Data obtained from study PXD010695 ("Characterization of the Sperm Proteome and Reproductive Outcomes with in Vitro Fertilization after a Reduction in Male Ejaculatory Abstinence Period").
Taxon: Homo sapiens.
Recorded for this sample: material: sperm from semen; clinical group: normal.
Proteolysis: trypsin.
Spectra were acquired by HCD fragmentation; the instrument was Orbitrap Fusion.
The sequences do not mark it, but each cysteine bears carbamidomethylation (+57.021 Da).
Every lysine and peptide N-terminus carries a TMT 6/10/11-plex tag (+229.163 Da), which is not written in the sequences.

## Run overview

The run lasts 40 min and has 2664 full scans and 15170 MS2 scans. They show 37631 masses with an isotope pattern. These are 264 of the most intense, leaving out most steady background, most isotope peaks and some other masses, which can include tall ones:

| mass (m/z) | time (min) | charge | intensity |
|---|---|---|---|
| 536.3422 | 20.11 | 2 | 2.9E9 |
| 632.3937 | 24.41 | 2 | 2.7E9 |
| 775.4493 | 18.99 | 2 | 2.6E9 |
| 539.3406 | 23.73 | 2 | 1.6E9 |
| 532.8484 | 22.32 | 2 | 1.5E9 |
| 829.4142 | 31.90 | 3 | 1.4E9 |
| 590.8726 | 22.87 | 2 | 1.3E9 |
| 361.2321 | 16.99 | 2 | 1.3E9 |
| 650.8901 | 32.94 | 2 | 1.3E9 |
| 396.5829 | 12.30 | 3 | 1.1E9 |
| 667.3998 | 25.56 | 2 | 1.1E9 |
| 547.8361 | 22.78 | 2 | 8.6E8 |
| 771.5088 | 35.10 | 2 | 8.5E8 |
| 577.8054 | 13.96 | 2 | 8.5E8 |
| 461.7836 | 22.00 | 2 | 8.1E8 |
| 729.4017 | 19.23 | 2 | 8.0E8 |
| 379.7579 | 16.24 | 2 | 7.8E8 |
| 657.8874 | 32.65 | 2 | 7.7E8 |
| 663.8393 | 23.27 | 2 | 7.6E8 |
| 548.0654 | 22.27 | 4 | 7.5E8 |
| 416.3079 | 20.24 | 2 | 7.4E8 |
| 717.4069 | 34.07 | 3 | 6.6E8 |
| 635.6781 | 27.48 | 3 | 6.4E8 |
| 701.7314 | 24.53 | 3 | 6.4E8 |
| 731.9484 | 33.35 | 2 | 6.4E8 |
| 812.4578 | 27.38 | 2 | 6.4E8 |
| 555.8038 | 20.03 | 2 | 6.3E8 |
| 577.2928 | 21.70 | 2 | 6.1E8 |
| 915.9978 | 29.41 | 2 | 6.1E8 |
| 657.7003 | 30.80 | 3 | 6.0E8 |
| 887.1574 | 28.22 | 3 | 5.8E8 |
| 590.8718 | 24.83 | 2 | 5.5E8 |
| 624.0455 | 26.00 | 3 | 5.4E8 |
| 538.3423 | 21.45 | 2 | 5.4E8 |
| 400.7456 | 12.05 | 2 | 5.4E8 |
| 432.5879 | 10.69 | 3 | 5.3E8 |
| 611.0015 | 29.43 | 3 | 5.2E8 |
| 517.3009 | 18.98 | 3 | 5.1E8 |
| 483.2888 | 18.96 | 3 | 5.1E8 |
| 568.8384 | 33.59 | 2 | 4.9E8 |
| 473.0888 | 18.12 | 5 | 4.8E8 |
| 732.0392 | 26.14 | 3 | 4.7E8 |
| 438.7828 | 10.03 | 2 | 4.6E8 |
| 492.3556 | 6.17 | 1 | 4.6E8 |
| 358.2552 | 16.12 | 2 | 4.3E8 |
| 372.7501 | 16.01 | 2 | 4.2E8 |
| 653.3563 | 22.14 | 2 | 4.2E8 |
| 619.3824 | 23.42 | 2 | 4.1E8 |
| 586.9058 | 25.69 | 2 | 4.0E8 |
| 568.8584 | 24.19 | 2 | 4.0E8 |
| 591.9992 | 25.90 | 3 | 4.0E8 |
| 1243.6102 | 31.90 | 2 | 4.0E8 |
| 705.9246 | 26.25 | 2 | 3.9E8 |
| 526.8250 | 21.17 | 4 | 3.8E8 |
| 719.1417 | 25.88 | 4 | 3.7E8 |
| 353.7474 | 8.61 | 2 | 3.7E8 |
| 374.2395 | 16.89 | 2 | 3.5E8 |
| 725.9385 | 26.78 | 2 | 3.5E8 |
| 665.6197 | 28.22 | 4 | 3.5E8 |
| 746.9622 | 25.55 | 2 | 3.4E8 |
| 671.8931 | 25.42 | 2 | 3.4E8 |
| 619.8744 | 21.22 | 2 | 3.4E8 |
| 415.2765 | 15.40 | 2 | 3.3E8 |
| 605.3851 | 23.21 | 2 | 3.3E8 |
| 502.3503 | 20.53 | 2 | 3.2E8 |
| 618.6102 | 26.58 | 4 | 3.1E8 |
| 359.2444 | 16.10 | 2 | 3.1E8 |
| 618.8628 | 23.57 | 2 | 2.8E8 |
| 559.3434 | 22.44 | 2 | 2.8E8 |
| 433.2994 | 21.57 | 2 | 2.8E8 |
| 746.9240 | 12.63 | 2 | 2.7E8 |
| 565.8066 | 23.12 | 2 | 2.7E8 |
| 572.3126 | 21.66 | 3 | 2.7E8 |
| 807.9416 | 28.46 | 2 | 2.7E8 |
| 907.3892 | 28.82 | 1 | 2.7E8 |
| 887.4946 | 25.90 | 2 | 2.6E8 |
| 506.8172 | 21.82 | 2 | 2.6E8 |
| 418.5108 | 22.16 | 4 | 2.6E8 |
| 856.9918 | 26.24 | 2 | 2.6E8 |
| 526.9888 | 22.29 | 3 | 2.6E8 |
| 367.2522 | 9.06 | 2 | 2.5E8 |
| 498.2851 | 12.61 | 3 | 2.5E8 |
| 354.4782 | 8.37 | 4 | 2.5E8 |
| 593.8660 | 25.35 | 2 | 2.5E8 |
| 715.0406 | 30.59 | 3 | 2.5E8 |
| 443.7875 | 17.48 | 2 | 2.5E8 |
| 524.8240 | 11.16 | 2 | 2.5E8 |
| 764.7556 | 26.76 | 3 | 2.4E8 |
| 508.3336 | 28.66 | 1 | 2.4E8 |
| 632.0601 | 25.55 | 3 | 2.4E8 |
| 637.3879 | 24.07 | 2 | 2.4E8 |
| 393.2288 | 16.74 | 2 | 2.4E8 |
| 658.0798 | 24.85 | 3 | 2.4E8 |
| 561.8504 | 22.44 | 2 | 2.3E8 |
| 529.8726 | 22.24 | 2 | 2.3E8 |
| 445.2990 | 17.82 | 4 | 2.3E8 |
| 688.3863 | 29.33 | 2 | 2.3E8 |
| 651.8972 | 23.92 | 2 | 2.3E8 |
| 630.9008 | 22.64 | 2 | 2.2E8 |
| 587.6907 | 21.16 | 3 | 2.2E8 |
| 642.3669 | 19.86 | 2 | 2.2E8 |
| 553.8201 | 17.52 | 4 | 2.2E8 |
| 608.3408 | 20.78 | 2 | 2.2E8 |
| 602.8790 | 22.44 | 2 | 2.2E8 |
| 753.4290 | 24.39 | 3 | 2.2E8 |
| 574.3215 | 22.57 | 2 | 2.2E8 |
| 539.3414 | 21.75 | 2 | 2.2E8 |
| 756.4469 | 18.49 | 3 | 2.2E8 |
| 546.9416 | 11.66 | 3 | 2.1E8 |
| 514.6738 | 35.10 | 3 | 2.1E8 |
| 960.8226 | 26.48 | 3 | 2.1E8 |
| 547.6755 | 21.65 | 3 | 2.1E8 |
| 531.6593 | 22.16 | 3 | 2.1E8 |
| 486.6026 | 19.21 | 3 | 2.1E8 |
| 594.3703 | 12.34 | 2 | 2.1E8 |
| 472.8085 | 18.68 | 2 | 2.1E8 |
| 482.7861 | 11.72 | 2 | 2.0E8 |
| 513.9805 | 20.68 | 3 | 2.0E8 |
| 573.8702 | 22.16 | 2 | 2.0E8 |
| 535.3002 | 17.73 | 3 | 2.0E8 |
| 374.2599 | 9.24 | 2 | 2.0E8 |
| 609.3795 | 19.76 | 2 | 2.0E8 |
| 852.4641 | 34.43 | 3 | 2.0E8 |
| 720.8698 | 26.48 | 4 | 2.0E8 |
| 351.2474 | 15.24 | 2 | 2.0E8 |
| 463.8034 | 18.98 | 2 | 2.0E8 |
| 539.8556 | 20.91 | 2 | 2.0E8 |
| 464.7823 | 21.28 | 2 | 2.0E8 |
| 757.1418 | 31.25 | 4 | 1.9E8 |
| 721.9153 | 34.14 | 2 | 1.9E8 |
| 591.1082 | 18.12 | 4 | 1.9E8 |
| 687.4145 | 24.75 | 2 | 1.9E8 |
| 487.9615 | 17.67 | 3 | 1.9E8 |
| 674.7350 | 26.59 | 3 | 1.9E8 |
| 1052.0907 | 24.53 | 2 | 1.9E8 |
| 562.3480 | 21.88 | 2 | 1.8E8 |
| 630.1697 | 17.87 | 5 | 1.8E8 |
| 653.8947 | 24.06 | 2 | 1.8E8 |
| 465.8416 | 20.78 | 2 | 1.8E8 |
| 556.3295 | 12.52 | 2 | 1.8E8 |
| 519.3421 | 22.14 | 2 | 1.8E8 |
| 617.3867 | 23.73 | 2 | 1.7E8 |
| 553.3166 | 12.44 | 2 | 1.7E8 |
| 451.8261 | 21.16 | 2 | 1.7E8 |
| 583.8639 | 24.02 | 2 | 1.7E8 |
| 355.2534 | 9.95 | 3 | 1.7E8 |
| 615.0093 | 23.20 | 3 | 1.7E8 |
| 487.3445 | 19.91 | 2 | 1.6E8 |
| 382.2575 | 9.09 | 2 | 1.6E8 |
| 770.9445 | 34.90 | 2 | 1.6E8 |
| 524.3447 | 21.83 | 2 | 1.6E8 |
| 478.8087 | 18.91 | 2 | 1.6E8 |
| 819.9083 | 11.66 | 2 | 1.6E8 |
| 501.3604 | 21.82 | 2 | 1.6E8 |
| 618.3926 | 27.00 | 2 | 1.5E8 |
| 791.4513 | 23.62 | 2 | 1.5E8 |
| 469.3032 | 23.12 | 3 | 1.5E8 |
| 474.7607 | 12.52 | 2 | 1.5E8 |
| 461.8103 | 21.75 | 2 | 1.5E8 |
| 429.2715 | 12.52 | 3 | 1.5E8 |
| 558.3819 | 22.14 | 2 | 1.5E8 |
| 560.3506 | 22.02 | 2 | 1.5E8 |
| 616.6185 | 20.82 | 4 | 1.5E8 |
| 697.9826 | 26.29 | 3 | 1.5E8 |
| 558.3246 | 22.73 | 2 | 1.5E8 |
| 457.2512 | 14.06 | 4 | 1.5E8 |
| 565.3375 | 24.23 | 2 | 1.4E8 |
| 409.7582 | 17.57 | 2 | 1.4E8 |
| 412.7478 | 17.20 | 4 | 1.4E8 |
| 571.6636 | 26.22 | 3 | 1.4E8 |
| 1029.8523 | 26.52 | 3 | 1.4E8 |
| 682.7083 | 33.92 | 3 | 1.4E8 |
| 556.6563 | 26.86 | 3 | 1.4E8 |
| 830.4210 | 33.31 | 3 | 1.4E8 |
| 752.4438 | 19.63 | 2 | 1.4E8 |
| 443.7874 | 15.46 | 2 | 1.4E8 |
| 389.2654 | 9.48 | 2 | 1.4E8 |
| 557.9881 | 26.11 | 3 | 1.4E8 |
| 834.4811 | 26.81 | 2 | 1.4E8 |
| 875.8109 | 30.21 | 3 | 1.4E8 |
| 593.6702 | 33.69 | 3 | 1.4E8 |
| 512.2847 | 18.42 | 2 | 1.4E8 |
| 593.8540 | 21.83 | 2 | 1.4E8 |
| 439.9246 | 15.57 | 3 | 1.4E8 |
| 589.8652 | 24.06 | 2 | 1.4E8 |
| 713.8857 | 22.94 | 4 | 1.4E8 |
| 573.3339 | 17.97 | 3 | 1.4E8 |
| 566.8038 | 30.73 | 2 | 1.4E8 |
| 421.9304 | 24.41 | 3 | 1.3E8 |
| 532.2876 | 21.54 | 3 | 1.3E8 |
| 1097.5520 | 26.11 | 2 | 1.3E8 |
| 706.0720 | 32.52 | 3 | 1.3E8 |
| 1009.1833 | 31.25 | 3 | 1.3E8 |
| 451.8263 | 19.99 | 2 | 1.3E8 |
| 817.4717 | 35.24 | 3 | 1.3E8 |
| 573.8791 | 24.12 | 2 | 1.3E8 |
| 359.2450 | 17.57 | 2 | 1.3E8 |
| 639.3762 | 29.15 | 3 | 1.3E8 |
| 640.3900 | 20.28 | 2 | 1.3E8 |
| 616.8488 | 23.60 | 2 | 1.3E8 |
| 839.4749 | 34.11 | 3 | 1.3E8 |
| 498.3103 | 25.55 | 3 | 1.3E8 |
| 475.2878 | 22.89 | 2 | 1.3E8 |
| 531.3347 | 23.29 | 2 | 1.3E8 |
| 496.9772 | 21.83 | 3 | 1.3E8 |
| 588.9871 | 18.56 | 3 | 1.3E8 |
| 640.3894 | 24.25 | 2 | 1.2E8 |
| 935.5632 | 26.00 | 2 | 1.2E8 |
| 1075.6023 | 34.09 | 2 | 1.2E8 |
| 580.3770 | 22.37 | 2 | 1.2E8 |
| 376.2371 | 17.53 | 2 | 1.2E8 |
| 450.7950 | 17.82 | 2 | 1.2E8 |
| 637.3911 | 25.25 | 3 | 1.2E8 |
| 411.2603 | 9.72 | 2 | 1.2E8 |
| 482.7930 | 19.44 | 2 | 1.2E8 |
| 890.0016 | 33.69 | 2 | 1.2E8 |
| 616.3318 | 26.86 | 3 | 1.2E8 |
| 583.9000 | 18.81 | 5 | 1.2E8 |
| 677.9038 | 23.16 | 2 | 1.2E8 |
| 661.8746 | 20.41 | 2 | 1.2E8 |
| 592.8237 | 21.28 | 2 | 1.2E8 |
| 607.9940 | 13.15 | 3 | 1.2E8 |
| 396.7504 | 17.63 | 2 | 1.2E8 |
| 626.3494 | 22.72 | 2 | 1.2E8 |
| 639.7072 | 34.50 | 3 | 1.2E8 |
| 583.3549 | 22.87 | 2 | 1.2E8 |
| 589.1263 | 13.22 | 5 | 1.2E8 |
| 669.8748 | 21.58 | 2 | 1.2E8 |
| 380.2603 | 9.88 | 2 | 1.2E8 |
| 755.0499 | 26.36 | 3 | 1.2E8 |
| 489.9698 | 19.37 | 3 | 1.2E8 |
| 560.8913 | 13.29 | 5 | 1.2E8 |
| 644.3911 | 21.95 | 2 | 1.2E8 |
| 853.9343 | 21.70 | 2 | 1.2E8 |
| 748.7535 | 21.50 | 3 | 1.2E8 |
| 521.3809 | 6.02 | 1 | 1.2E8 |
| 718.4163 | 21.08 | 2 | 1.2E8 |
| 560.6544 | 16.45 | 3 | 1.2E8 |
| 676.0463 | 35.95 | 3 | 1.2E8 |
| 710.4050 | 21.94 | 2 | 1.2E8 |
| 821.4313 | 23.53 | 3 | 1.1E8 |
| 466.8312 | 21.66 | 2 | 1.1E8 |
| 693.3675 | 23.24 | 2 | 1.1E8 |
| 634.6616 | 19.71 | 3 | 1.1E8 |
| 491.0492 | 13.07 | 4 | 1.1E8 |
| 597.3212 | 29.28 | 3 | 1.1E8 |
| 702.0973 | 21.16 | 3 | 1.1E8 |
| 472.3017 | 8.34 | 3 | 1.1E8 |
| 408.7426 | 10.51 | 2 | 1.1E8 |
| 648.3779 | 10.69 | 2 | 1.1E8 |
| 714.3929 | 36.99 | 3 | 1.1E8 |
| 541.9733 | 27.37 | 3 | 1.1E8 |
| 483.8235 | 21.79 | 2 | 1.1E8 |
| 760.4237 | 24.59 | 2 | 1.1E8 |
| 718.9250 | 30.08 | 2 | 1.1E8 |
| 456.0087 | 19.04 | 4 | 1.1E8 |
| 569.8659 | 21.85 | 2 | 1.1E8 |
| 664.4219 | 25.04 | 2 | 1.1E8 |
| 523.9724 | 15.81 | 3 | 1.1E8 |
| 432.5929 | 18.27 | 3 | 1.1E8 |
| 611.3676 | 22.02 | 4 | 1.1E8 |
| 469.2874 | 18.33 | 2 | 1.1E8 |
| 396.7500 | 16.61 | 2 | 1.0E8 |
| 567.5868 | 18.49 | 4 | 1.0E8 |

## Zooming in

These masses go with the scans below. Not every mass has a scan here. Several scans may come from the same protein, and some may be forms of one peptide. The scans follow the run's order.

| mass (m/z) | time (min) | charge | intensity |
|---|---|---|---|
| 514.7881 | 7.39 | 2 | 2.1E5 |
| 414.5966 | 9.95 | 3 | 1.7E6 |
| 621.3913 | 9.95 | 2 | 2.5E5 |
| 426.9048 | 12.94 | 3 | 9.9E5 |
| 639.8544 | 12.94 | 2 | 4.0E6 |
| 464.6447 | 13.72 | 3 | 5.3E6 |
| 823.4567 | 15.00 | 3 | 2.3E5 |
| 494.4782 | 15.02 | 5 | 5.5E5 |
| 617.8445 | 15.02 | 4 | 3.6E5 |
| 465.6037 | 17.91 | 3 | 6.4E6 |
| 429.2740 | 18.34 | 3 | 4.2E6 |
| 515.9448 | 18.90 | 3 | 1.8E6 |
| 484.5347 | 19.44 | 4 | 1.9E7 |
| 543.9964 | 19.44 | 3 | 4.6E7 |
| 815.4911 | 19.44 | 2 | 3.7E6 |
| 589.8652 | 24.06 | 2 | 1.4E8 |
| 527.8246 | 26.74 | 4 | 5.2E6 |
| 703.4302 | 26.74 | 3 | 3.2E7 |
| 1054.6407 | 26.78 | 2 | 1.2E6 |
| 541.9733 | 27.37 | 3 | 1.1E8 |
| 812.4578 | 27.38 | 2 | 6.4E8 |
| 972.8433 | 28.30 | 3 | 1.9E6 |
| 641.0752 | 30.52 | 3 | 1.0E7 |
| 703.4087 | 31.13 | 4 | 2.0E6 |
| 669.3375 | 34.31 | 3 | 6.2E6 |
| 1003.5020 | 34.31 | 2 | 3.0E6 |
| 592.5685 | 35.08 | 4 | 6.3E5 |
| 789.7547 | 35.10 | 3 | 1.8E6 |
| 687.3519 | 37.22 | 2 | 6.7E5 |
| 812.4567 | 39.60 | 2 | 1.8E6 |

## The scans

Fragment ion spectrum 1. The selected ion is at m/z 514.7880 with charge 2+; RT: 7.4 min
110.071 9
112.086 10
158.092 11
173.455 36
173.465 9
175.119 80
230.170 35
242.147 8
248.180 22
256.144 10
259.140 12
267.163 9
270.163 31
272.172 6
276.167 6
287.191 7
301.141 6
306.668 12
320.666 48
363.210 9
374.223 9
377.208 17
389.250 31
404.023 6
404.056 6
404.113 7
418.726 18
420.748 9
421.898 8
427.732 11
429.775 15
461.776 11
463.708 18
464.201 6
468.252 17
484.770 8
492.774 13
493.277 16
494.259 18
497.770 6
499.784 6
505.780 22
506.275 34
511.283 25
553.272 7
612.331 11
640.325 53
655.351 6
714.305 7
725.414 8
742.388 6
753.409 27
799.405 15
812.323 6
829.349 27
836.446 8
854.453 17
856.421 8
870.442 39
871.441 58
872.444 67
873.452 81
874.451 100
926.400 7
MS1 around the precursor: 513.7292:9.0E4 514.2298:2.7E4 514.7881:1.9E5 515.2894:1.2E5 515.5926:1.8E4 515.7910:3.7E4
Assigned peaks: 175.12 (y1), 276.17 (y2), 389.25 (y3), 655.35 (y5), 742.39 (y6), 287.19 (b1), 374.22 (b2), 511.28 (b3), 640.33 (b4), 320.67 (b4++), 753.41 (b5), 377.21 (b5++), 854.45 (b6), 427.73 (b6++), 158.09 (y1-NH3), 259.14 (y2-NH3), 493.28 (b3-H2O), 836.45 (b6-H2O), 418.73 (b6-H2O++), 612.33 (a4), 725.41 (a5), 505.78 (p-H2O++), 506.28 (p-NH3++), 110.07 (imm. H), 112.09 (imm. R-NH3), 230.17 (intact tag)
Likeliest peptide: GSHELTR
Match confidence: 0.99
Could also be: none close
From: Isoform 7 of Outer dense fiber protein 2 (ODF2, Q5BJF6-7) (or a close relative)

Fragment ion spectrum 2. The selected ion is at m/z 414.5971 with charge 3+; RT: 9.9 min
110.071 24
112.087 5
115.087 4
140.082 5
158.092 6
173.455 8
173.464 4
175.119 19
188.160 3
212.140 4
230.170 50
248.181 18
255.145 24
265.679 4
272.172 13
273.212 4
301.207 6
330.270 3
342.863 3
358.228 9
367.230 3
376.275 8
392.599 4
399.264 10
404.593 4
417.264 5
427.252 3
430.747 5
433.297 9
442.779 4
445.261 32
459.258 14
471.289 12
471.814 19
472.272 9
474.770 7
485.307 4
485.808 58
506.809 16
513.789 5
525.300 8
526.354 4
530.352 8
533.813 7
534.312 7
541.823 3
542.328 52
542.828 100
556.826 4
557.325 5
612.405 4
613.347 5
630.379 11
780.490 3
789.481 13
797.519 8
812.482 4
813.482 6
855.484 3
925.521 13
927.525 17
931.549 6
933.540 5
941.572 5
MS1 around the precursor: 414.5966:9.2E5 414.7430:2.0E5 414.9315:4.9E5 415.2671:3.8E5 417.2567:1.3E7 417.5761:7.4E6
Assigned peaks: 175.12 (y1), 272.17 (y2), 797.52 (y5), 399.26 (y5++), 442.78 (y6++), 941.57 (y7), 471.29 (y7++), 301.21 (b1), 358.23 (b2), 445.26 (b3), 613.35 (b5), 485.81 (b6++), 158.09 (y1-NH3), 255.15 (y2-NH3), 612.41 (y3-NH3), 780.49 (y5-NH3), 427.25 (b3-H2O), 273.21 (a1), 417.26 (a3), 526.35 (int. PAK), 112.09 (imm. R-NH3), 230.17 (intact tag)
Likeliest peptide: AGSPAKPR
Match confidence: 0.99
Could also be: none close
From: Anoctamin-7 (ANO7, Q6IWH7)

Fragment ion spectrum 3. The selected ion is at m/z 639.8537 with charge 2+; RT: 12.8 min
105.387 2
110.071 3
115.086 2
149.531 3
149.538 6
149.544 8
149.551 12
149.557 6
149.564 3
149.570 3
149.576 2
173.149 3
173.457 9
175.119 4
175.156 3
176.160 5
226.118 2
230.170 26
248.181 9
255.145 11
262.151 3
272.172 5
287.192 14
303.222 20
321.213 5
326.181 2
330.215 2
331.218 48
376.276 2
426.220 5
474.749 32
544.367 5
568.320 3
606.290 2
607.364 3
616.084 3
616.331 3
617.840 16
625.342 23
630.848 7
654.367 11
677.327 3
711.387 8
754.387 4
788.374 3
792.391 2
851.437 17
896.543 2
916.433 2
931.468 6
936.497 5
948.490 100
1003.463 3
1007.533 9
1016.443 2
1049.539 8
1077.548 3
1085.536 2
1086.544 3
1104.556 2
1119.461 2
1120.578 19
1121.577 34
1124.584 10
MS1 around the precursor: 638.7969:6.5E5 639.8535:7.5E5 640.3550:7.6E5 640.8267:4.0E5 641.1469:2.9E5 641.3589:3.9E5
Assigned peaks: 175.12 (y1), 272.17 (y2), 568.32 (y5), 625.34 (y6), 754.39 (y7), 851.44 (y8), 426.22 (y8++), 948.49 (y9), 474.75 (y9++), 331.22 (b1), 654.37 (b4), 711.39 (b5), 936.50 (b7), 1007.53 (b8), 255.15 (y2-NH3), 326.18 (y3-NH3), 931.47 (y9-NH3), 303.22 (a1), 630.85 (p-H2O++), 226.12 (int. PQ), 606.29 (int. PPEGPQ), 230.17 (intact tag)
Likeliest peptide: TPPEGPQAPR
Match confidence: 0.99
Could also be: none close
From: Anoctamin-7 (ANO7, Q6IWH7)

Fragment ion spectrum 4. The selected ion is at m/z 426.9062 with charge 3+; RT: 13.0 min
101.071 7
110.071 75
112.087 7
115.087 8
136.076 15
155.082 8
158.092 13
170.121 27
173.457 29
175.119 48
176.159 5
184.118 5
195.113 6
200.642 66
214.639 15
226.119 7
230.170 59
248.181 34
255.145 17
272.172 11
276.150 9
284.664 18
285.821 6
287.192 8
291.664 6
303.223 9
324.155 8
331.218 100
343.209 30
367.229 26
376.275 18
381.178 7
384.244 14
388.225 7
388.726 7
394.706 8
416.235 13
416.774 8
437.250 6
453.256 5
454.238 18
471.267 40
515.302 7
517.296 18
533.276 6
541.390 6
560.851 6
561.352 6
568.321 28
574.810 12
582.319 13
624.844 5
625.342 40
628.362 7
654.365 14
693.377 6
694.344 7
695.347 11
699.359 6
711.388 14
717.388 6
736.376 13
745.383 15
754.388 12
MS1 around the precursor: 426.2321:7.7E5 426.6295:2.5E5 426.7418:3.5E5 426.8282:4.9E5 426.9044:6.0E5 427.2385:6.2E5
The same neutral mass as scan 3, at another charge and at about the same time. Shared peaks include that scan's b1, b4, b5, y1, y2, y5, y6 and y7.
Assigned peaks: 175.12 (y1), 272.17 (y2), 343.21 (y3), 471.27 (y4), 568.32 (y5), 284.66 (y5++), 625.34 (y6), 754.39 (y7), 331.22 (b1), 654.37 (b4), 711.39 (b5), 158.09 (y1-NH3), 255.15 (y2-NH3), 453.26 (y4-H2O), 454.24 (y4-NH3), 276.15 (y5-NH3++), 736.38 (y7-H2O), 693.38 (b5-H2O), 303.22 (a1), 155.08 (int. GP), 195.11 (int. PP), 226.12 (int. PQ), 324.16 (int. PPE), 381.18 (int. PPEG), 101.07 (imm. Q), 112.09 (imm. R-NH3), 230.17 (intact tag)
Likeliest peptide: TPPEGPQAPR
Match confidence: 0.99
Could also be: none close
From: Anoctamin-7 (ANO7, Q6IWH7)

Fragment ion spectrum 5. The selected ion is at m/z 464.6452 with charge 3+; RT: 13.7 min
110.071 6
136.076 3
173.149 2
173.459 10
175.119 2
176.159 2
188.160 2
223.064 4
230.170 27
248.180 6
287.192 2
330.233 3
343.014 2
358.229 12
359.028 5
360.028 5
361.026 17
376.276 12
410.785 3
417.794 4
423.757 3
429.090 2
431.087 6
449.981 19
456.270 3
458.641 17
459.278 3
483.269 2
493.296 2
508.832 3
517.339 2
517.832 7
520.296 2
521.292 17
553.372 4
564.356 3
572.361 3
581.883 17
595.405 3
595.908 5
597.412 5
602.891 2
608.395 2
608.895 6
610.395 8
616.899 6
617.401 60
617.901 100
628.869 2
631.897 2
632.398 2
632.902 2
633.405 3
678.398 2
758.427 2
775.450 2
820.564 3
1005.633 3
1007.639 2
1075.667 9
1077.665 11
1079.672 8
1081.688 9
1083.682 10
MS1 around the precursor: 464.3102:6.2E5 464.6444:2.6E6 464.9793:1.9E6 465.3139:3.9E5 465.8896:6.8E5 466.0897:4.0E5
Assigned peaks: 376.28 (y1), 820.56 (y3), 410.79 (y3++), 553.37 (y6++), 287.19 (b1), 358.23 (b2), 459.28 (b3), 572.36 (b4), 508.83 (b6++), 330.23 (a2), 458.64 (p-H2O+++), 230.17 (intact tag)
Likeliest peptide: GATISKK
Match confidence: 0.90
Could also be: none close
From: Histone H2B type 1-A (H2BC1, Q96A08)

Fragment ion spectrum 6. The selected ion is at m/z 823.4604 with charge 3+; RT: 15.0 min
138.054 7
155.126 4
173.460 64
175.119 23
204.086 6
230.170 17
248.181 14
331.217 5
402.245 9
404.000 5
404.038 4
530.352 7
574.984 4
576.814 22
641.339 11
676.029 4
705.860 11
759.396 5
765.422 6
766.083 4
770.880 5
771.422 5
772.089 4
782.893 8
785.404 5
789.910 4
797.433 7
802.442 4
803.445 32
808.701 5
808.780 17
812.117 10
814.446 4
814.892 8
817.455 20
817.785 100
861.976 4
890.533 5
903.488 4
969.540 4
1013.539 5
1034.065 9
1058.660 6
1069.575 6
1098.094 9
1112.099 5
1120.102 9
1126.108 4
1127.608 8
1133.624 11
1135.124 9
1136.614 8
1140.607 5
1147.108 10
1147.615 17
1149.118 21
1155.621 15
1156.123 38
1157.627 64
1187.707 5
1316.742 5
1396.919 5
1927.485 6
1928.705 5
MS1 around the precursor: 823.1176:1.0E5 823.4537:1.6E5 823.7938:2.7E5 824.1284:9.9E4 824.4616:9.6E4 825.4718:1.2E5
Assigned peaks: 175.12 (y1), 402.25 (y3), 576.81 (y9++), 641.34 (y10++), 705.86 (y11++), 1069.58 (y15++), 331.22 (b1), 1058.66 (b5), 1187.71 (b6), 1316.74 (b7), 969.54 (b12++), 1034.07 (b13++), 1098.09 (b14++), 1147.62 (b15++), 817.46 (p-H2O+++), 817.79 (p-NH3+++), 230.17 (intact tag)
Likeliest peptide: TLKQEEETHIRNEQVR
Match confidence: 0.99
Could also be: none close
From: Platelet-activating factor acetylhydrolase (PLA2G7, Q13093)

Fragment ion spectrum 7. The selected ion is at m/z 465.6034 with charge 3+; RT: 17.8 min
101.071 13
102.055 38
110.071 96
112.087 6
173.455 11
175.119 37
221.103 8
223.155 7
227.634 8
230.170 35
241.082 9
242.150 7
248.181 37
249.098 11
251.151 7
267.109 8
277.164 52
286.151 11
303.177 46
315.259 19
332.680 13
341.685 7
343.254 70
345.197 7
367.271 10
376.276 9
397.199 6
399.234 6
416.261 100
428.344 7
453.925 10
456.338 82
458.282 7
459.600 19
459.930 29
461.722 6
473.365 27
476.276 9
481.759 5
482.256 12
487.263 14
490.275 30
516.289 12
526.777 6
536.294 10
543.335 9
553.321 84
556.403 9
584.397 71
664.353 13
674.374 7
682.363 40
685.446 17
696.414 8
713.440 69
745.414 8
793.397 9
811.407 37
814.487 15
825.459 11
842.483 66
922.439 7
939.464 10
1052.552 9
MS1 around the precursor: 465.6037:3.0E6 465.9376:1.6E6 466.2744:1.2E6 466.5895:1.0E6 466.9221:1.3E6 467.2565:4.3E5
Assigned peaks: 175.12 (y1), 303.18 (y2), 416.26 (y3), 553.32 (y4), 277.16 (y4++), 682.36 (y5), 341.69 (y5++), 811.41 (y6), 939.46 (y7), 1052.55 (y8), 526.78 (y8++), 343.25 (b1), 456.34 (b2), 584.40 (b3), 713.44 (b4), 842.48 (b5), 490.28 (b6++), 286.15 (y2-NH3), 399.23 (y3-NH3), 536.29 (y4-NH3), 664.35 (y5-H2O), 332.68 (y5-H2O++), 793.40 (y6-H2O), 397.20 (y6-H2O++), 922.44 (y7-NH3), 461.72 (y7-NH3++), 696.41 (b4-NH3), 825.46 (b5-NH3), 481.76 (b6-NH3++), 315.26 (a1), 428.34 (a2), 556.40 (a3), 685.45 (a4), 814.49 (a5), 459.60 (p-H2O+++), 459.93 (p-NH3+++), 223.16 (int. HL-CO), 242.15 (int. LQ), 249.10 (int. EH-H2O), 251.15 (int. HL), 267.11 (int. EH), 101.07 (imm. Q), 102.06 (imm. E), 110.07 (imm. H), 112.09 (imm. R-NH3), 230.17 (intact tag)
Likeliest peptide: ILQEEHLQR
Match confidence: 0.99
Could also be: none close
From: Cilia- and flagella-associated protein 100 (CFAP100, Q494V2)
Likely also present: EALMAHGLGNR (3+, m/z 466.59): 516.29 (y5), 543.34 (b3), 674.37 (b4), 745.41 (b5)

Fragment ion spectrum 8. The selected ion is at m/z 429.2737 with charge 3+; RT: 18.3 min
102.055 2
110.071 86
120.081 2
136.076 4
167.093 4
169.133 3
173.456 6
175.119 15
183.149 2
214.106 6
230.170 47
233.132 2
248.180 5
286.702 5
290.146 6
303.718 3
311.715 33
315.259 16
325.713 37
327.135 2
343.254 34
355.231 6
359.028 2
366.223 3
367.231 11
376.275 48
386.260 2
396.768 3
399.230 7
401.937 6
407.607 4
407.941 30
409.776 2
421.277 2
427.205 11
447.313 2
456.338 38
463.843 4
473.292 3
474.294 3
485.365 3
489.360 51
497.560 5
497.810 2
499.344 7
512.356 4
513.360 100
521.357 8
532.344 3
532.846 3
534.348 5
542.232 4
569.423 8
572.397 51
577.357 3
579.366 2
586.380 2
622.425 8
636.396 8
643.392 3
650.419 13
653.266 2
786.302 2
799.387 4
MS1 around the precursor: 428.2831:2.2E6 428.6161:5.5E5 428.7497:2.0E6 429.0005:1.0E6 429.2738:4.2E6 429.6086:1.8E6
Assigned peaks: 376.28 (y1), 489.36 (y2), 636.40 (y3), 343.25 (b1), 456.34 (b2), 513.36 (b3), 650.42 (b4), 325.71 (b4++), 399.23 (b5++), 572.40 (y3-CH4SO), 315.26 (a1), 485.37 (a3), 622.43 (a4), 407.94 (p-CH4SO+++), 110.07 (imm. H), 230.17 (intact tag)
Likeliest peptide: IIGHM[+15.9949]LK
Match confidence: 0.99
Could also be: none close
From: Platelet-activating factor acetylhydrolase (PLA2G7, Q13093)

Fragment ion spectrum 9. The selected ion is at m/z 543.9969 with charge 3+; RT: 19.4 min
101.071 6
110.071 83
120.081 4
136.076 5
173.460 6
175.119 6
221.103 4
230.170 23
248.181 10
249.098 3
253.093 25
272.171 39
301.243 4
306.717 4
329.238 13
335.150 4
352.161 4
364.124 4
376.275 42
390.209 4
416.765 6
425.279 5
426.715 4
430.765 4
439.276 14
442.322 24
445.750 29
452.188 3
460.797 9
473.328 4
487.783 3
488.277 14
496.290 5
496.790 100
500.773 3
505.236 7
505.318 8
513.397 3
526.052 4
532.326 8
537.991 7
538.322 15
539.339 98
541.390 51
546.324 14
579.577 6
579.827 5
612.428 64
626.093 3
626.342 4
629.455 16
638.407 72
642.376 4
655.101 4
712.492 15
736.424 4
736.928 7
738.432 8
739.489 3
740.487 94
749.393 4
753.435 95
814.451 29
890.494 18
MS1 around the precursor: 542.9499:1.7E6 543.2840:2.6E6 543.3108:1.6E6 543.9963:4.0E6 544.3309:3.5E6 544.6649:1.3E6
Assigned peaks: 376.28 (y1), 539.34 (y2), 638.41 (y3), 753.44 (y4), 890.49 (y5), 445.75 (y5++), 329.24 (b1), 442.32 (b2), 541.39 (b3), 612.43 (b4), 740.49 (b5), 439.28 (b6++), 496.79 (b7++), 546.32 (b8++), 500.77 (y6-H2O++), 430.77 (b6-NH3++), 487.78 (b7-H2O++), 488.28 (b7-NH3++), 301.24 (a1), 513.40 (a3), 712.49 (a5), 537.99 (p-H2O+++), 538.32 (p-NH3+++), 253.09 (int. HD), 352.16 (int. HDV), 452.19 (int. AQHD), 101.07 (imm. Q), 110.07 (imm. H), 136.08 (imm. Y), 230.17 (intact tag)
Likeliest peptide: VLVAQHDVYK
Match confidence: 0.99
Could also be: none close
From: Electron transfer flavoprotein subunit alpha, mitochondrial (ETFA, P13804)

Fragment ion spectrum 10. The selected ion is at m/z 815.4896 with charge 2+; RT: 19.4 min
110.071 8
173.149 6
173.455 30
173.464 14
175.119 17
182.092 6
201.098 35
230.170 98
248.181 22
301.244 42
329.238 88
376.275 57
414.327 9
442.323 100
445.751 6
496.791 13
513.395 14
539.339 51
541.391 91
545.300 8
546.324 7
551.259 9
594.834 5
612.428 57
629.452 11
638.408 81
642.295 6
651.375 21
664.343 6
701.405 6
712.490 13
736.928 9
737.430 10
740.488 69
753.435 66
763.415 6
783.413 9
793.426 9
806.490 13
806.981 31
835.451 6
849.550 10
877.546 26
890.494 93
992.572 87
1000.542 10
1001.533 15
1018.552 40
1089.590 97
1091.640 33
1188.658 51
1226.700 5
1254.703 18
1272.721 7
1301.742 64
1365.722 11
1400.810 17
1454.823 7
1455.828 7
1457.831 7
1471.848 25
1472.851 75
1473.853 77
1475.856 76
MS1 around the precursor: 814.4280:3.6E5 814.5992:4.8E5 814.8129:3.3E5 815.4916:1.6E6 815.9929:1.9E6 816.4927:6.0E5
Same neutral mass as scan 9, in a different charge state and at about the same time. The peaks in common include that scan's b7++, b8++, y1, y2, y3, y4, y5 and y5++.
Assigned peaks: 376.28 (y1), 539.34 (y2), 638.41 (y3), 753.44 (y4), 890.49 (y5), 445.75 (y5++), 1018.55 (y6), 1089.59 (y7), 545.30 (y7++), 1188.66 (y8), 594.83 (y8++), 1301.74 (y9), 651.38 (y9++), 329.24 (b1), 442.32 (b2), 541.39 (b3), 612.43 (b4), 740.49 (b5), 877.55 (b6), 992.57 (b7), 496.79 (b7++), 1091.64 (b8), 546.32 (b8++), 1254.70 (b9), 1000.54 (y6-H2O), 1001.53 (y6-NH3), 301.24 (a1), 414.33 (a2), 513.40 (a3), 712.49 (a5), 849.55 (a6), 806.49 (p-H2O++), 806.98 (p-NH3++), 110.07 (imm. H), 230.17 (intact tag)
Likeliest peptide: VLVAQHDVYK
Match confidence: 0.99
Could also be: none close
From: Electron transfer flavoprotein subunit alpha, mitochondrial (ETFA, P13804)

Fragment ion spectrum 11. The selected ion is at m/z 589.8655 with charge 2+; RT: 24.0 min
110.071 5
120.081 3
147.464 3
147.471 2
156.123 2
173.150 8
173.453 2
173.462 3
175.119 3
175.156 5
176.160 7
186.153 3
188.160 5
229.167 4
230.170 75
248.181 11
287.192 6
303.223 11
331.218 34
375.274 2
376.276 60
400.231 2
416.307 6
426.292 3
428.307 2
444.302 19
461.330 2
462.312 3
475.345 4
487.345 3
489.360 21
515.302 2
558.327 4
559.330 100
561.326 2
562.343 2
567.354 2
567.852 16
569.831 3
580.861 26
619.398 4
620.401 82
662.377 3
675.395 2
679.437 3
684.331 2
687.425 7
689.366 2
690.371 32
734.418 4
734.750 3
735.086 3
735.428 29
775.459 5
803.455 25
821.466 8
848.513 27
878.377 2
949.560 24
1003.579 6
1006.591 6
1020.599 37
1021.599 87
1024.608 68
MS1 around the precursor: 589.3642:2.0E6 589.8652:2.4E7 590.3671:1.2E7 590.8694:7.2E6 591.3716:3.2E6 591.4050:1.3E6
Assigned peaks: no assignments
Likeliest peptide: unidentified

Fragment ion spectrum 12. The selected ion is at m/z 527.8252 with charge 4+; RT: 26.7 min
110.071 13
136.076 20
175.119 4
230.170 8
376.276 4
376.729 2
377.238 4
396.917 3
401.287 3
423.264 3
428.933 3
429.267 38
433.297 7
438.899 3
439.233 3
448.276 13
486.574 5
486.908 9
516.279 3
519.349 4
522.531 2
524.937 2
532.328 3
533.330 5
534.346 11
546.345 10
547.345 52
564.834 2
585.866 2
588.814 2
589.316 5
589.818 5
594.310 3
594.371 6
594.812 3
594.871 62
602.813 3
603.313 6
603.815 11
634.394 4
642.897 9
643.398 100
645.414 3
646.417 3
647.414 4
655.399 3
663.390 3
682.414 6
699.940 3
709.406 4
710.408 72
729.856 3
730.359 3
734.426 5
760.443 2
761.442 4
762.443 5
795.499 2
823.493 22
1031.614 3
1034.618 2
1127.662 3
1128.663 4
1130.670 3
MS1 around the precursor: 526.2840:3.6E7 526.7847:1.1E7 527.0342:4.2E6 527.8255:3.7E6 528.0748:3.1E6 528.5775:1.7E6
Assigned peaks: 376.28 (y1), 433.30 (y2), 534.35 (y3), 663.39 (y4), 734.43 (y5), 546.35 (y6++), 594.87 (y7++), 396.92 (y7+++), 643.40 (y8++), 429.27 (y8+++), 699.94 (y9++), 377.24 (b1), 448.28 (b2), 547.35 (b3), 710.41 (b4), 823.49 (b5), 585.87 (y7-H2O++), 634.39 (y8-H2O++), 519.35 (a3), 682.41 (a4), 795.50 (a5), 655.40 (int. PKAE), 136.08 (imm. Y), 230.17 (intact tag)
Likeliest peptide: FAVYLPPKAETGK
Match confidence: 0.99
Could also be: none close
From: S-formylglutathione hydrolase (ESD, P10768)

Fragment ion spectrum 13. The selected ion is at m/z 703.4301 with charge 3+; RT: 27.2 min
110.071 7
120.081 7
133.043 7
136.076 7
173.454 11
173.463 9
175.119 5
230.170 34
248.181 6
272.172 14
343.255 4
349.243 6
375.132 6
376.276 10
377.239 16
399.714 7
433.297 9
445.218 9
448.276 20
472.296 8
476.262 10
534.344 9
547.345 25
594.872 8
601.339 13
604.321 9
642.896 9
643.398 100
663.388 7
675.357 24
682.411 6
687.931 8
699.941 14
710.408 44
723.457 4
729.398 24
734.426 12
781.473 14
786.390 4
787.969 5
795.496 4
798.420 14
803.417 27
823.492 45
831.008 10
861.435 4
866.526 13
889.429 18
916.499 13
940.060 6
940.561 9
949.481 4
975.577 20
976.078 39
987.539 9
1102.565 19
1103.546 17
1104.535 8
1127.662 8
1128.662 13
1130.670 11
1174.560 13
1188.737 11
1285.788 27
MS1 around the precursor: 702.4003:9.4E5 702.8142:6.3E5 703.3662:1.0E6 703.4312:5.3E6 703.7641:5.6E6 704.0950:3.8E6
Same neutral mass as scan 12, at another charge and at about the same time. Shared peaks include that scan's y1, y2, y3, y4, y5, y7++, y8++ and y9++.
Assigned peaks: 376.28 (y1), 433.30 (y2), 534.34 (y3), 663.39 (y4), 734.43 (y5), 1188.74 (y7), 594.87 (y7++), 1285.79 (y8), 643.40 (y8++), 699.94 (y9++), 781.47 (y10++), 831.01 (y11++), 866.53 (y12++), 377.24 (b1), 448.28 (b2), 547.35 (b3), 710.41 (b4), 823.49 (b5), 687.93 (b8++), 723.46 (b9++), 787.97 (b10++), 349.24 (a1), 682.41 (a4), 795.50 (a5), 120.08 (imm. F), 136.08 (imm. Y), 230.17 (intact tag)
Likeliest peptide: FAVYLPPKAETGK
Match confidence: 0.99
Could also be: none close
From: S-formylglutathione hydrolase (ESD, P10768)

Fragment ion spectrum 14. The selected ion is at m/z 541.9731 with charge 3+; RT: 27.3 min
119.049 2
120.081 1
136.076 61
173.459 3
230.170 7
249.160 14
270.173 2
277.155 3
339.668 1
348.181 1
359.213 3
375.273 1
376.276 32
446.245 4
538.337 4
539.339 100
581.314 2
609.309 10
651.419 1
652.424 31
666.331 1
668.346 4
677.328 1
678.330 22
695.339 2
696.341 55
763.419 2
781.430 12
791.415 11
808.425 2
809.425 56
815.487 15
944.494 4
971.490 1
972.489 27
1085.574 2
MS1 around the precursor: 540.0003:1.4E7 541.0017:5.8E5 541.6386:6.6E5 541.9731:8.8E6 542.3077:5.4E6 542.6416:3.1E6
Assigned peaks: 376.28 (y1), 539.34 (y2), 270.17 (y2++), 652.42 (y3), 815.49 (y4), 359.21 (b1), 446.25 (b2), 609.31 (b3), 696.34 (b4), 809.43 (b5), 972.49 (b6), 1085.57 (b7), 678.33 (b4-H2O), 791.42 (b5-H2O), 581.31 (a3), 668.35 (a4), 781.43 (a5), 944.49 (a6), 249.16 (int. IY-CO), 277.16 (int. IY), 136.08 (imm. Y), 230.17 (intact tag)
Likeliest peptide: ESYSIYIYK
Match confidence: 0.99
Could also be: none close
From: Histone H2B type 1-A (H2BC1, Q96A08)

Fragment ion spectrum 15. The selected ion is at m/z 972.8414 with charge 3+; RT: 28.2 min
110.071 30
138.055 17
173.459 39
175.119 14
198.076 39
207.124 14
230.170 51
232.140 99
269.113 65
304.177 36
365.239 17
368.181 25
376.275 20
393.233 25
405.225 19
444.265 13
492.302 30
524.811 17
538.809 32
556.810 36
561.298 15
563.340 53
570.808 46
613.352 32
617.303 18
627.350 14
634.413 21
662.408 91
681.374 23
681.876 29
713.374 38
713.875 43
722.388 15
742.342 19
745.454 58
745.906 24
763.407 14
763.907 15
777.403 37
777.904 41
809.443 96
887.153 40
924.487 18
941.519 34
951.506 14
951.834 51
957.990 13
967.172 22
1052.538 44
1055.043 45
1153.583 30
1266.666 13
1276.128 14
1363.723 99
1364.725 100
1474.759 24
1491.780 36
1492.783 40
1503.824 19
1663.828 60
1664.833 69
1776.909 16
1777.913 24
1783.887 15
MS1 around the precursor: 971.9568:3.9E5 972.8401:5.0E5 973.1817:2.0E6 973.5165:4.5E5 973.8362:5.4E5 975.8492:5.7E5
Assigned peaks: 175.12 (y1), 232.14 (y2), 561.30 (y5), 924.49 (y8), 1052.54 (y10), 1153.58 (y11), 1266.67 (y12), 1363.72 (y13), 1491.78 (y14), 1663.83 (y16), 1776.91 (y17), 393.23 (b1), 492.30 (b2), 563.34 (b3), 662.41 (b4), 809.44 (b5), 570.81 (b8++), 627.35 (b9++), 713.37 (b11++), 777.40 (b12++), 1474.76 (y14-NH3), 365.24 (a1), 634.41 (a4), 951.51 (p-CH4SO+++), 967.17 (p-NH3+++), 405.23 (int. PHIG), 617.30 (int. PPHIGD), 110.07 (imm. H), 230.17 (intact tag), 713.88 (b11++ M+1), 777.90 (b12++ M+1), 1364.73 (y13 M+1), 1492.78 (y14 M+1), 1664.83 (y16 M+1), 1777.91 (y17 M+1)
Likeliest peptide: YVAVM[+15.9949]PPHIGDQPLTGAYTVTLDGR
Match confidence: 0.99
Could also be: none close
From: Flavin reductase (NADPH) (BLVRB, P30043)

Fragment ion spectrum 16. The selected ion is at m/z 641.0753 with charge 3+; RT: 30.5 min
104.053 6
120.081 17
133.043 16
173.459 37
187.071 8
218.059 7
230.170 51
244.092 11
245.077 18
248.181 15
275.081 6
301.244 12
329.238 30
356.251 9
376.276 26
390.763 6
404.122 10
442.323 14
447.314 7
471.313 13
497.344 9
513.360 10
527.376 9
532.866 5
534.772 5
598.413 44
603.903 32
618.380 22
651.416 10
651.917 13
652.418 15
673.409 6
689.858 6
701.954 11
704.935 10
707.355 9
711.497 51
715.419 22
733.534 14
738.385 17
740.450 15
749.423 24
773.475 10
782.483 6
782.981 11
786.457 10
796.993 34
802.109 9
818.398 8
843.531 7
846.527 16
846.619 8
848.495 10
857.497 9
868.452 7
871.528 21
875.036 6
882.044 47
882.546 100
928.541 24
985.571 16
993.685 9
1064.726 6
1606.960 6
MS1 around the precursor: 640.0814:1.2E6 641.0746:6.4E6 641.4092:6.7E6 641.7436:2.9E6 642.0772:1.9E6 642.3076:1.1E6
Assigned peaks: 376.28 (y1), 733.53 (y2), 846.62 (y3), 993.69 (y4), 497.34 (y4++), 1064.73 (y5), 532.87 (y5++), 603.90 (y7++), 704.94 (y9++), 740.45 (y10++), 796.99 (y11++), 329.24 (b1), 442.32 (b2), 513.36 (b3), 715.42 (b5), 786.46 (b6), 857.50 (b7), 773.48 (b11++), 301.24 (a1), 120.08 (imm. F), 230.17 (intact tag)
Likeliest peptide: VLASDAAAFLKK
Match confidence: 0.99
Could also be: none close
From: Epidermal growth factor receptor substrate 15 (EPS15, P42566)

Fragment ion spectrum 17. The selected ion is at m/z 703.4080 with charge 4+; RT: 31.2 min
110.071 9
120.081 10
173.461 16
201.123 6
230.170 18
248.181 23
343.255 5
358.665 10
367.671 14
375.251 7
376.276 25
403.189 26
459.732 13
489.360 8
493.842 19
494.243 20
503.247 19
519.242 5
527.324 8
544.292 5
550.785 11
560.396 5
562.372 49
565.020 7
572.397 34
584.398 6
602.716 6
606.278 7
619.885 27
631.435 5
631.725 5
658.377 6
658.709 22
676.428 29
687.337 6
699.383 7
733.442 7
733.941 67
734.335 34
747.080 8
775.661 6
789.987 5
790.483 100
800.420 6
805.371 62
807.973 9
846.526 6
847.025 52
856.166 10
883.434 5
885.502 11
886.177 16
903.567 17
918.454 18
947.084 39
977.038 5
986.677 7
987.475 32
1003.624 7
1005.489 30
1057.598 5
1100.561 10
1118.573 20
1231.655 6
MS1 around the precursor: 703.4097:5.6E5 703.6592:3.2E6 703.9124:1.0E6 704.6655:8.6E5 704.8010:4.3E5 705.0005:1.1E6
Assigned peaks: 376.28 (y1), 572.40 (y3), 986.68 (y5), 493.84 (y5++), 562.37 (y6++), 375.25 (y6+++), 619.89 (y7++), 676.43 (y8++), 733.94 (y9++), 790.48 (y10++), 527.32 (y10+++), 847.03 (y11++), 565.02 (y11+++), 903.57 (y12++), 602.72 (y12+++), 947.08 (y13++), 631.73 (y13+++), 1003.62 (y14++), 519.24 (b2), 606.28 (b3), 734.34 (b4), 805.37 (b5), 918.45 (b6), 1005.49 (b7), 1118.57 (b8), 1231.66 (b9), 747.08 (b16+++), 987.48 (b7-H2O), 1100.56 (b8-H2O), 201.12 (int. LS), 110.07 (imm. H), 230.17 (intact tag)
Likeliest peptide: ECSQALSLILDIDHGKPVK
Match confidence: 0.99
Could also be: none close
From: Platelet-activating factor acetylhydrolase (PLA2G7, Q13093)

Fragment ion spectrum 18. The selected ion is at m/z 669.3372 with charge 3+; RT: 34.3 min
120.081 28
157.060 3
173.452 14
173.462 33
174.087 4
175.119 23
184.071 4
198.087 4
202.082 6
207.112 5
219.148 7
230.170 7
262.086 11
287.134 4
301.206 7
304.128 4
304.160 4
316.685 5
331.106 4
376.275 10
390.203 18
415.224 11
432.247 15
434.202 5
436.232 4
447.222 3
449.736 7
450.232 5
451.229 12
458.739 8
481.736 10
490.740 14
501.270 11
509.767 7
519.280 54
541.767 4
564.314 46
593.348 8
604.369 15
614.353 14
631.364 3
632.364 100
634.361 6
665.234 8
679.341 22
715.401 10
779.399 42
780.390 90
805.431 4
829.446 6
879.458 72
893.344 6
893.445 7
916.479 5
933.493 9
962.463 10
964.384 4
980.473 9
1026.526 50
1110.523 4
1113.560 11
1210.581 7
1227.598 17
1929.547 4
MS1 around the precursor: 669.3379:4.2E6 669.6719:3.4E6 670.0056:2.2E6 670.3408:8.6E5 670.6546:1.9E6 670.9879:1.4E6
Assigned peaks: 175.12 (y1), 304.16 (y2), 451.23 (y3), 564.31 (y4), 679.34 (y5), 780.39 (y6), 879.46 (y7), 1026.53 (y8), 1113.56 (y9), 1227.60 (y10), 301.21 (b1), 432.25 (b2), 519.28 (b3), 632.36 (b4), 779.40 (b5), 893.45 (b6), 980.47 (b7), 287.13 (y2-NH3), 434.20 (y3-NH3), 1210.58 (y10-NH3), 501.27 (b3-H2O), 614.35 (b4-H2O), 715.40 (b5-CH4SO), 829.45 (b6-CH4SO), 916.48 (b7-CH4SO), 962.46 (b7-H2O), 1110.52 (b8-NH3), 604.37 (a4), 174.09 (int. NS-CO), 184.07 (int. NS-H2O), 202.08 (int. NS), 262.09 (int. M[+15.9949]N), 390.20 (int. IFE), 120.08 (imm. F), 230.17 (intact tag)
Likeliest peptide: AMSIM[+15.9949]NSFVTDIFER
Match confidence: 0.99
Could also be: none close
From: Histone H2B type 1-A (H2BC1, Q96A08)

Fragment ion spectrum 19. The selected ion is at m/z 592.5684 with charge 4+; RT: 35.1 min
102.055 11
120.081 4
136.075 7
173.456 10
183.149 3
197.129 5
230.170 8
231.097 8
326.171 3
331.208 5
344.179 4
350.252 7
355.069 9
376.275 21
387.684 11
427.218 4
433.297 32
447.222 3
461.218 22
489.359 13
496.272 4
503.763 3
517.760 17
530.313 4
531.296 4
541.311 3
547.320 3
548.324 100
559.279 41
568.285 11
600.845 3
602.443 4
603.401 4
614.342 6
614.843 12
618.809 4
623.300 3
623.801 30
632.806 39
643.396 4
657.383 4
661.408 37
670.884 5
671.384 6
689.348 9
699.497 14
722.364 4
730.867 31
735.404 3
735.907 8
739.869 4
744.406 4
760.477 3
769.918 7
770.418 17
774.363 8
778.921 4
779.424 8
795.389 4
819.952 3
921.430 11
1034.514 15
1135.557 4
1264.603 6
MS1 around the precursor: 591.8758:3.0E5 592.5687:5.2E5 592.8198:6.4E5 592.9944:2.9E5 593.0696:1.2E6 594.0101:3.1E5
Assigned peaks: 376.28 (y1), 433.30 (y2), 548.32 (y3), 661.41 (y4), 331.21 (y4++), 760.48 (y5), 496.27 (b2), 774.36 (b4), 387.68 (b4++), 921.43 (b5), 461.22 (b5++), 1034.51 (b6), 517.76 (b6++), 1135.56 (b7), 568.29 (b7++), 1264.60 (b8), 632.81 (b8++), 689.35 (b9++), 739.87 (b10++), 530.31 (y3-H2O), 531.30 (y3-NH3), 643.40 (y4-H2O), 559.28 (b7-H2O++), 623.80 (b8-H2O++), 730.87 (b10-H2O++), 795.39 (b11-H2O++), 231.10 (int. TE), 326.17 (int. LTE-H2O), 344.18 (int. LTE), 102.06 (imm. E), 120.08 (imm. F), 136.08 (imm. Y), 230.17 (intact tag)
Likeliest peptide: EHYDFLTELTEVLN[+0.9840]GK
Match confidence: 0.99
Could also be: none close
From: Metalloreductase STEAP4 (STEAP4, Q687X5)

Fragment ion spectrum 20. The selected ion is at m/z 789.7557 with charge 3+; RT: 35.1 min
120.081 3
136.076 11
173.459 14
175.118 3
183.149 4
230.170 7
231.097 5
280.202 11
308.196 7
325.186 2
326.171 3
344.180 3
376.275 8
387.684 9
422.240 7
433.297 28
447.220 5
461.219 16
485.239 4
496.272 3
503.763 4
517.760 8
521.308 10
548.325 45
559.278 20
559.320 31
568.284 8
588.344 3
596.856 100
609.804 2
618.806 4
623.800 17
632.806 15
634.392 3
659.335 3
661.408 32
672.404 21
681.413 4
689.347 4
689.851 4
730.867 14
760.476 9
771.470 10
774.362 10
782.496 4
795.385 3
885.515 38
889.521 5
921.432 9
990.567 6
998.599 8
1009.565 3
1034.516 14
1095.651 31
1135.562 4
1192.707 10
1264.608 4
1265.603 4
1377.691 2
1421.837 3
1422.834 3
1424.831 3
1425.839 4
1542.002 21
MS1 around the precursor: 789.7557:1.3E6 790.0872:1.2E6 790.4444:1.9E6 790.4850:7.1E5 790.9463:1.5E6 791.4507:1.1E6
The same neutral mass as scan 19, in a different charge state and at about the same time. Shared peaks include that scan's b8, b8++, b9++, y1, y2, y3, y4 and y5.
Assigned peaks: 376.28 (y1), 433.30 (y2), 548.33 (y3), 661.41 (y4), 760.48 (y5), 889.52 (y6), 990.57 (y7), 496.27 (b2), 659.34 (b3), 774.36 (b4), 387.68 (b4++), 921.43 (b5), 461.22 (b5++), 1034.52 (b6), 517.76 (b6++), 1135.56 (b7), 568.28 (b7++), 1264.61 (b8), 632.81 (b8++), 1377.69 (b9), 689.35 (b9++), 559.28 (b7-H2O++), 623.80 (b8-H2O++), 730.87 (b10-H2O++), 795.39 (b11-H2O++), 231.10 (int. TE), 326.17 (int. LTE-H2O), 344.18 (int. LTE), 120.08 (imm. F), 136.08 (imm. Y), 230.17 (intact tag), 689.85 (b9++ M+1), 1265.60 (b8 M+1)
Likeliest peptide: EHYDFLTELTEVLN[+0.9840]GK
Match confidence: 0.99
Could also be: none close
From: Metalloreductase STEAP4 (STEAP4, Q687X5)

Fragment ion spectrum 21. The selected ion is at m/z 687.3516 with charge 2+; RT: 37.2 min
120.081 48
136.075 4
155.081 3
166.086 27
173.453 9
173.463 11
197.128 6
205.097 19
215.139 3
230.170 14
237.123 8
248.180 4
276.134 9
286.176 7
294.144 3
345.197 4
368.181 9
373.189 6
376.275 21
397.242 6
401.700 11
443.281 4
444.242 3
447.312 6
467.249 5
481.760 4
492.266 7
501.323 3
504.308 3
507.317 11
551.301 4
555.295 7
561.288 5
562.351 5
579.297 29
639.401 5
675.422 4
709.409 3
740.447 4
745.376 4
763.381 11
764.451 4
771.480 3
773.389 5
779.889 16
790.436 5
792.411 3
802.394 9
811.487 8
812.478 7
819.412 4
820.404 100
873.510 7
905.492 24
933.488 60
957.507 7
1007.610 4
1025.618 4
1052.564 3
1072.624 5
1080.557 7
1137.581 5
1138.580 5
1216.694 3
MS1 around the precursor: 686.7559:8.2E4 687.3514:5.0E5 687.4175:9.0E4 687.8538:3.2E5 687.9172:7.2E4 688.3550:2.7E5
Assigned peaks: 166.09 (y1), 237.12 (y2), 294.14 (y3), 345.20 (b1), 492.27 (b2), 579.30 (b3), 763.38 (b5), 820.40 (b6), 933.49 (b7), 1080.56 (b8), 1137.58 (b9), 276.13 (y3-H2O), 561.29 (b3-H2O), 745.38 (b5-H2O), 802.39 (b6-H2O), 551.30 (a3), 792.41 (a6), 905.49 (a7), 1052.56 (a8), 205.10 (int. FG), 120.08 (imm. F), 230.17 (intact tag), 1138.58 (b9 M+1)
Likeliest peptide: DFSPSGIFGAF
Match confidence: 0.99
Could also be: none close
From: ATP synthase F(0) complex subunit f, mitochondrial (ATP5MF, P56134)

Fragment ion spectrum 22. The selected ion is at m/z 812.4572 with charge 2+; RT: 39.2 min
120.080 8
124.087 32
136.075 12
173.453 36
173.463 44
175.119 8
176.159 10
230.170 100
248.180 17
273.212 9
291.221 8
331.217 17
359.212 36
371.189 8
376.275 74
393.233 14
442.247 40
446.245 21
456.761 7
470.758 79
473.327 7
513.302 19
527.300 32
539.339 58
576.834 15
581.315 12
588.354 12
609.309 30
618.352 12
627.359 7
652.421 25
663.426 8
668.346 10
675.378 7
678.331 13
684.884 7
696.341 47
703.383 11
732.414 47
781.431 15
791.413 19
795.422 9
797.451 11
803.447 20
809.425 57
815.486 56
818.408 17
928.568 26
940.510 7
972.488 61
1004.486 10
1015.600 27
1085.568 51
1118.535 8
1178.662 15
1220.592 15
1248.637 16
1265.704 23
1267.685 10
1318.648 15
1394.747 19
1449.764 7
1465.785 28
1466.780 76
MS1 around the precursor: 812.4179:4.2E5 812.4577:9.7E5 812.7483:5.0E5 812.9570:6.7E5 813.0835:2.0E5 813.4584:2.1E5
Same neutral mass as scan 14, in a different charge state, but 12 min later. Recurring here: that scan's b4, b5, b6, b7, y1, y2, y3 and y4.
Assigned peaks: 376.28 (y1), 539.34 (y2), 652.42 (y3), 815.49 (y4), 928.57 (y5), 1015.60 (y6), 1178.66 (y7), 1265.70 (y8), 359.21 (b1), 446.25 (b2), 609.31 (b3), 696.34 (b4), 809.43 (b5), 972.49 (b6), 1085.57 (b7), 1248.64 (b8), 678.33 (b4-H2O), 791.41 (b5-H2O), 331.22 (a1), 581.32 (a3), 668.35 (a4), 781.43 (a5), 803.45 (p-H2O++), 136.08 (imm. Y), 230.17 (intact tag)
Likeliest peptide: ESYSIYIYK
Match confidence: 0.99
Could also be: none close
From: Histone H2B type 1-A (H2BC1, Q96A08)

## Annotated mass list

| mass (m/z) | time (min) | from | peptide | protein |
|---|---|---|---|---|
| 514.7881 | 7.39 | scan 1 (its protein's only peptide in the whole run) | GSHELTR | ODF2 (or a close relative) (rests on one peptide) |
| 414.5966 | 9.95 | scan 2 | AGSPAKPR | ANO7 |
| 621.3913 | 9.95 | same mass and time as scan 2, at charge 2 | AGSPAKPR | ANO7 |
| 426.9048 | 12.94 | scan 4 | TPPEGPQAPR | ANO7 |
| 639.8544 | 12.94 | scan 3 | TPPEGPQAPR | ANO7 |
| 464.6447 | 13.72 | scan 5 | GATISKK | H2BC1 |
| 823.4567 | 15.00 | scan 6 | TLKQEEETHIRNEQVR | PLA2G7 |
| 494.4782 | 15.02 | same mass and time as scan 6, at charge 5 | TLKQEEETHIRNEQVR | PLA2G7 |
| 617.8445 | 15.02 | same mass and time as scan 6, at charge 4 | TLKQEEETHIRNEQVR | PLA2G7 |
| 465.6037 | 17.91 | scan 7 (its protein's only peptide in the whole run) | ILQEEHLQR | CFAP100 (rests on one peptide) |
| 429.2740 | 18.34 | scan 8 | IIGHM[+15.9949]LK | PLA2G7 |
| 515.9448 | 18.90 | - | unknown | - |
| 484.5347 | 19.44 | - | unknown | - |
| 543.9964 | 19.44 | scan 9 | VLVAQHDVYK | ETFA |
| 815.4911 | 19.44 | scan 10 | VLVAQHDVYK | ETFA |
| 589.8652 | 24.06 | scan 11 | unknown | - |
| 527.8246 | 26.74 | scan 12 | FAVYLPPKAETGK | ESD |
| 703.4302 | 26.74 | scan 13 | FAVYLPPKAETGK | ESD |
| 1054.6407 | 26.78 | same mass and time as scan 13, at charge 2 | FAVYLPPKAETGK | ESD |
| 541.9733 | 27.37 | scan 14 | ESYSIYIYK | H2BC1 |
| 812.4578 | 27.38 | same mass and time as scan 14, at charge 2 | ESYSIYIYK | H2BC1 |
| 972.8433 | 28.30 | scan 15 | YVAVM[+15.9949]PPHIGDQPLTGAYTVTLDGR | BLVRB |
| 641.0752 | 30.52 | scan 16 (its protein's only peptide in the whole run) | VLASDAAAFLKK | EPS15 (rests on one peptide) |
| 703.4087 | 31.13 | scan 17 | ECSQALSLILDIDHGKPVK | PLA2G7 |
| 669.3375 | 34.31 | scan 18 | AMSIM[+15.9949]NSFVTDIFER | H2BC1 |
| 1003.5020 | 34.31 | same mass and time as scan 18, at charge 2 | AMSIM[+15.9949]NSFVTDIFER | H2BC1 |
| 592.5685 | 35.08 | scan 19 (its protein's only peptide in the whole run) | EHYDFLTELTEVLN[+0.9840]GK | STEAP4 (rests on one peptide) |
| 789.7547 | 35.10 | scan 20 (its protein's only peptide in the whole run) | EHYDFLTELTEVLN[+0.9840]GK | STEAP4 (rests on one peptide) |
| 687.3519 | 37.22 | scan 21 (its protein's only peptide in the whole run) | DFSPSGIFGAF | ATP5MF (rests on one peptide) |
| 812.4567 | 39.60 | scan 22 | ESYSIYIYK | H2BC1 |

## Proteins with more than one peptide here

- Scans 2, 3 and 4: 2 peptides of Anoctamin-7 (ANO7, Q6IWH7). These scans cover residues 101-108 and 300-309 of its 933 residues.
- Scans 5, 14, 18 and 22: 3 peptides of Histone H2B type 1-A (H2BC1, Q96A08). These scans cover residues 8-14, 37-45 and 60-74 of its 127 residues.
- Scans 6, 8 and 17: 3 peptides of Platelet-activating factor acetylhydrolase (PLA2G7, Q13093). These scans cover residues 208-223, 228-246 and 364-370 of its 441 residues.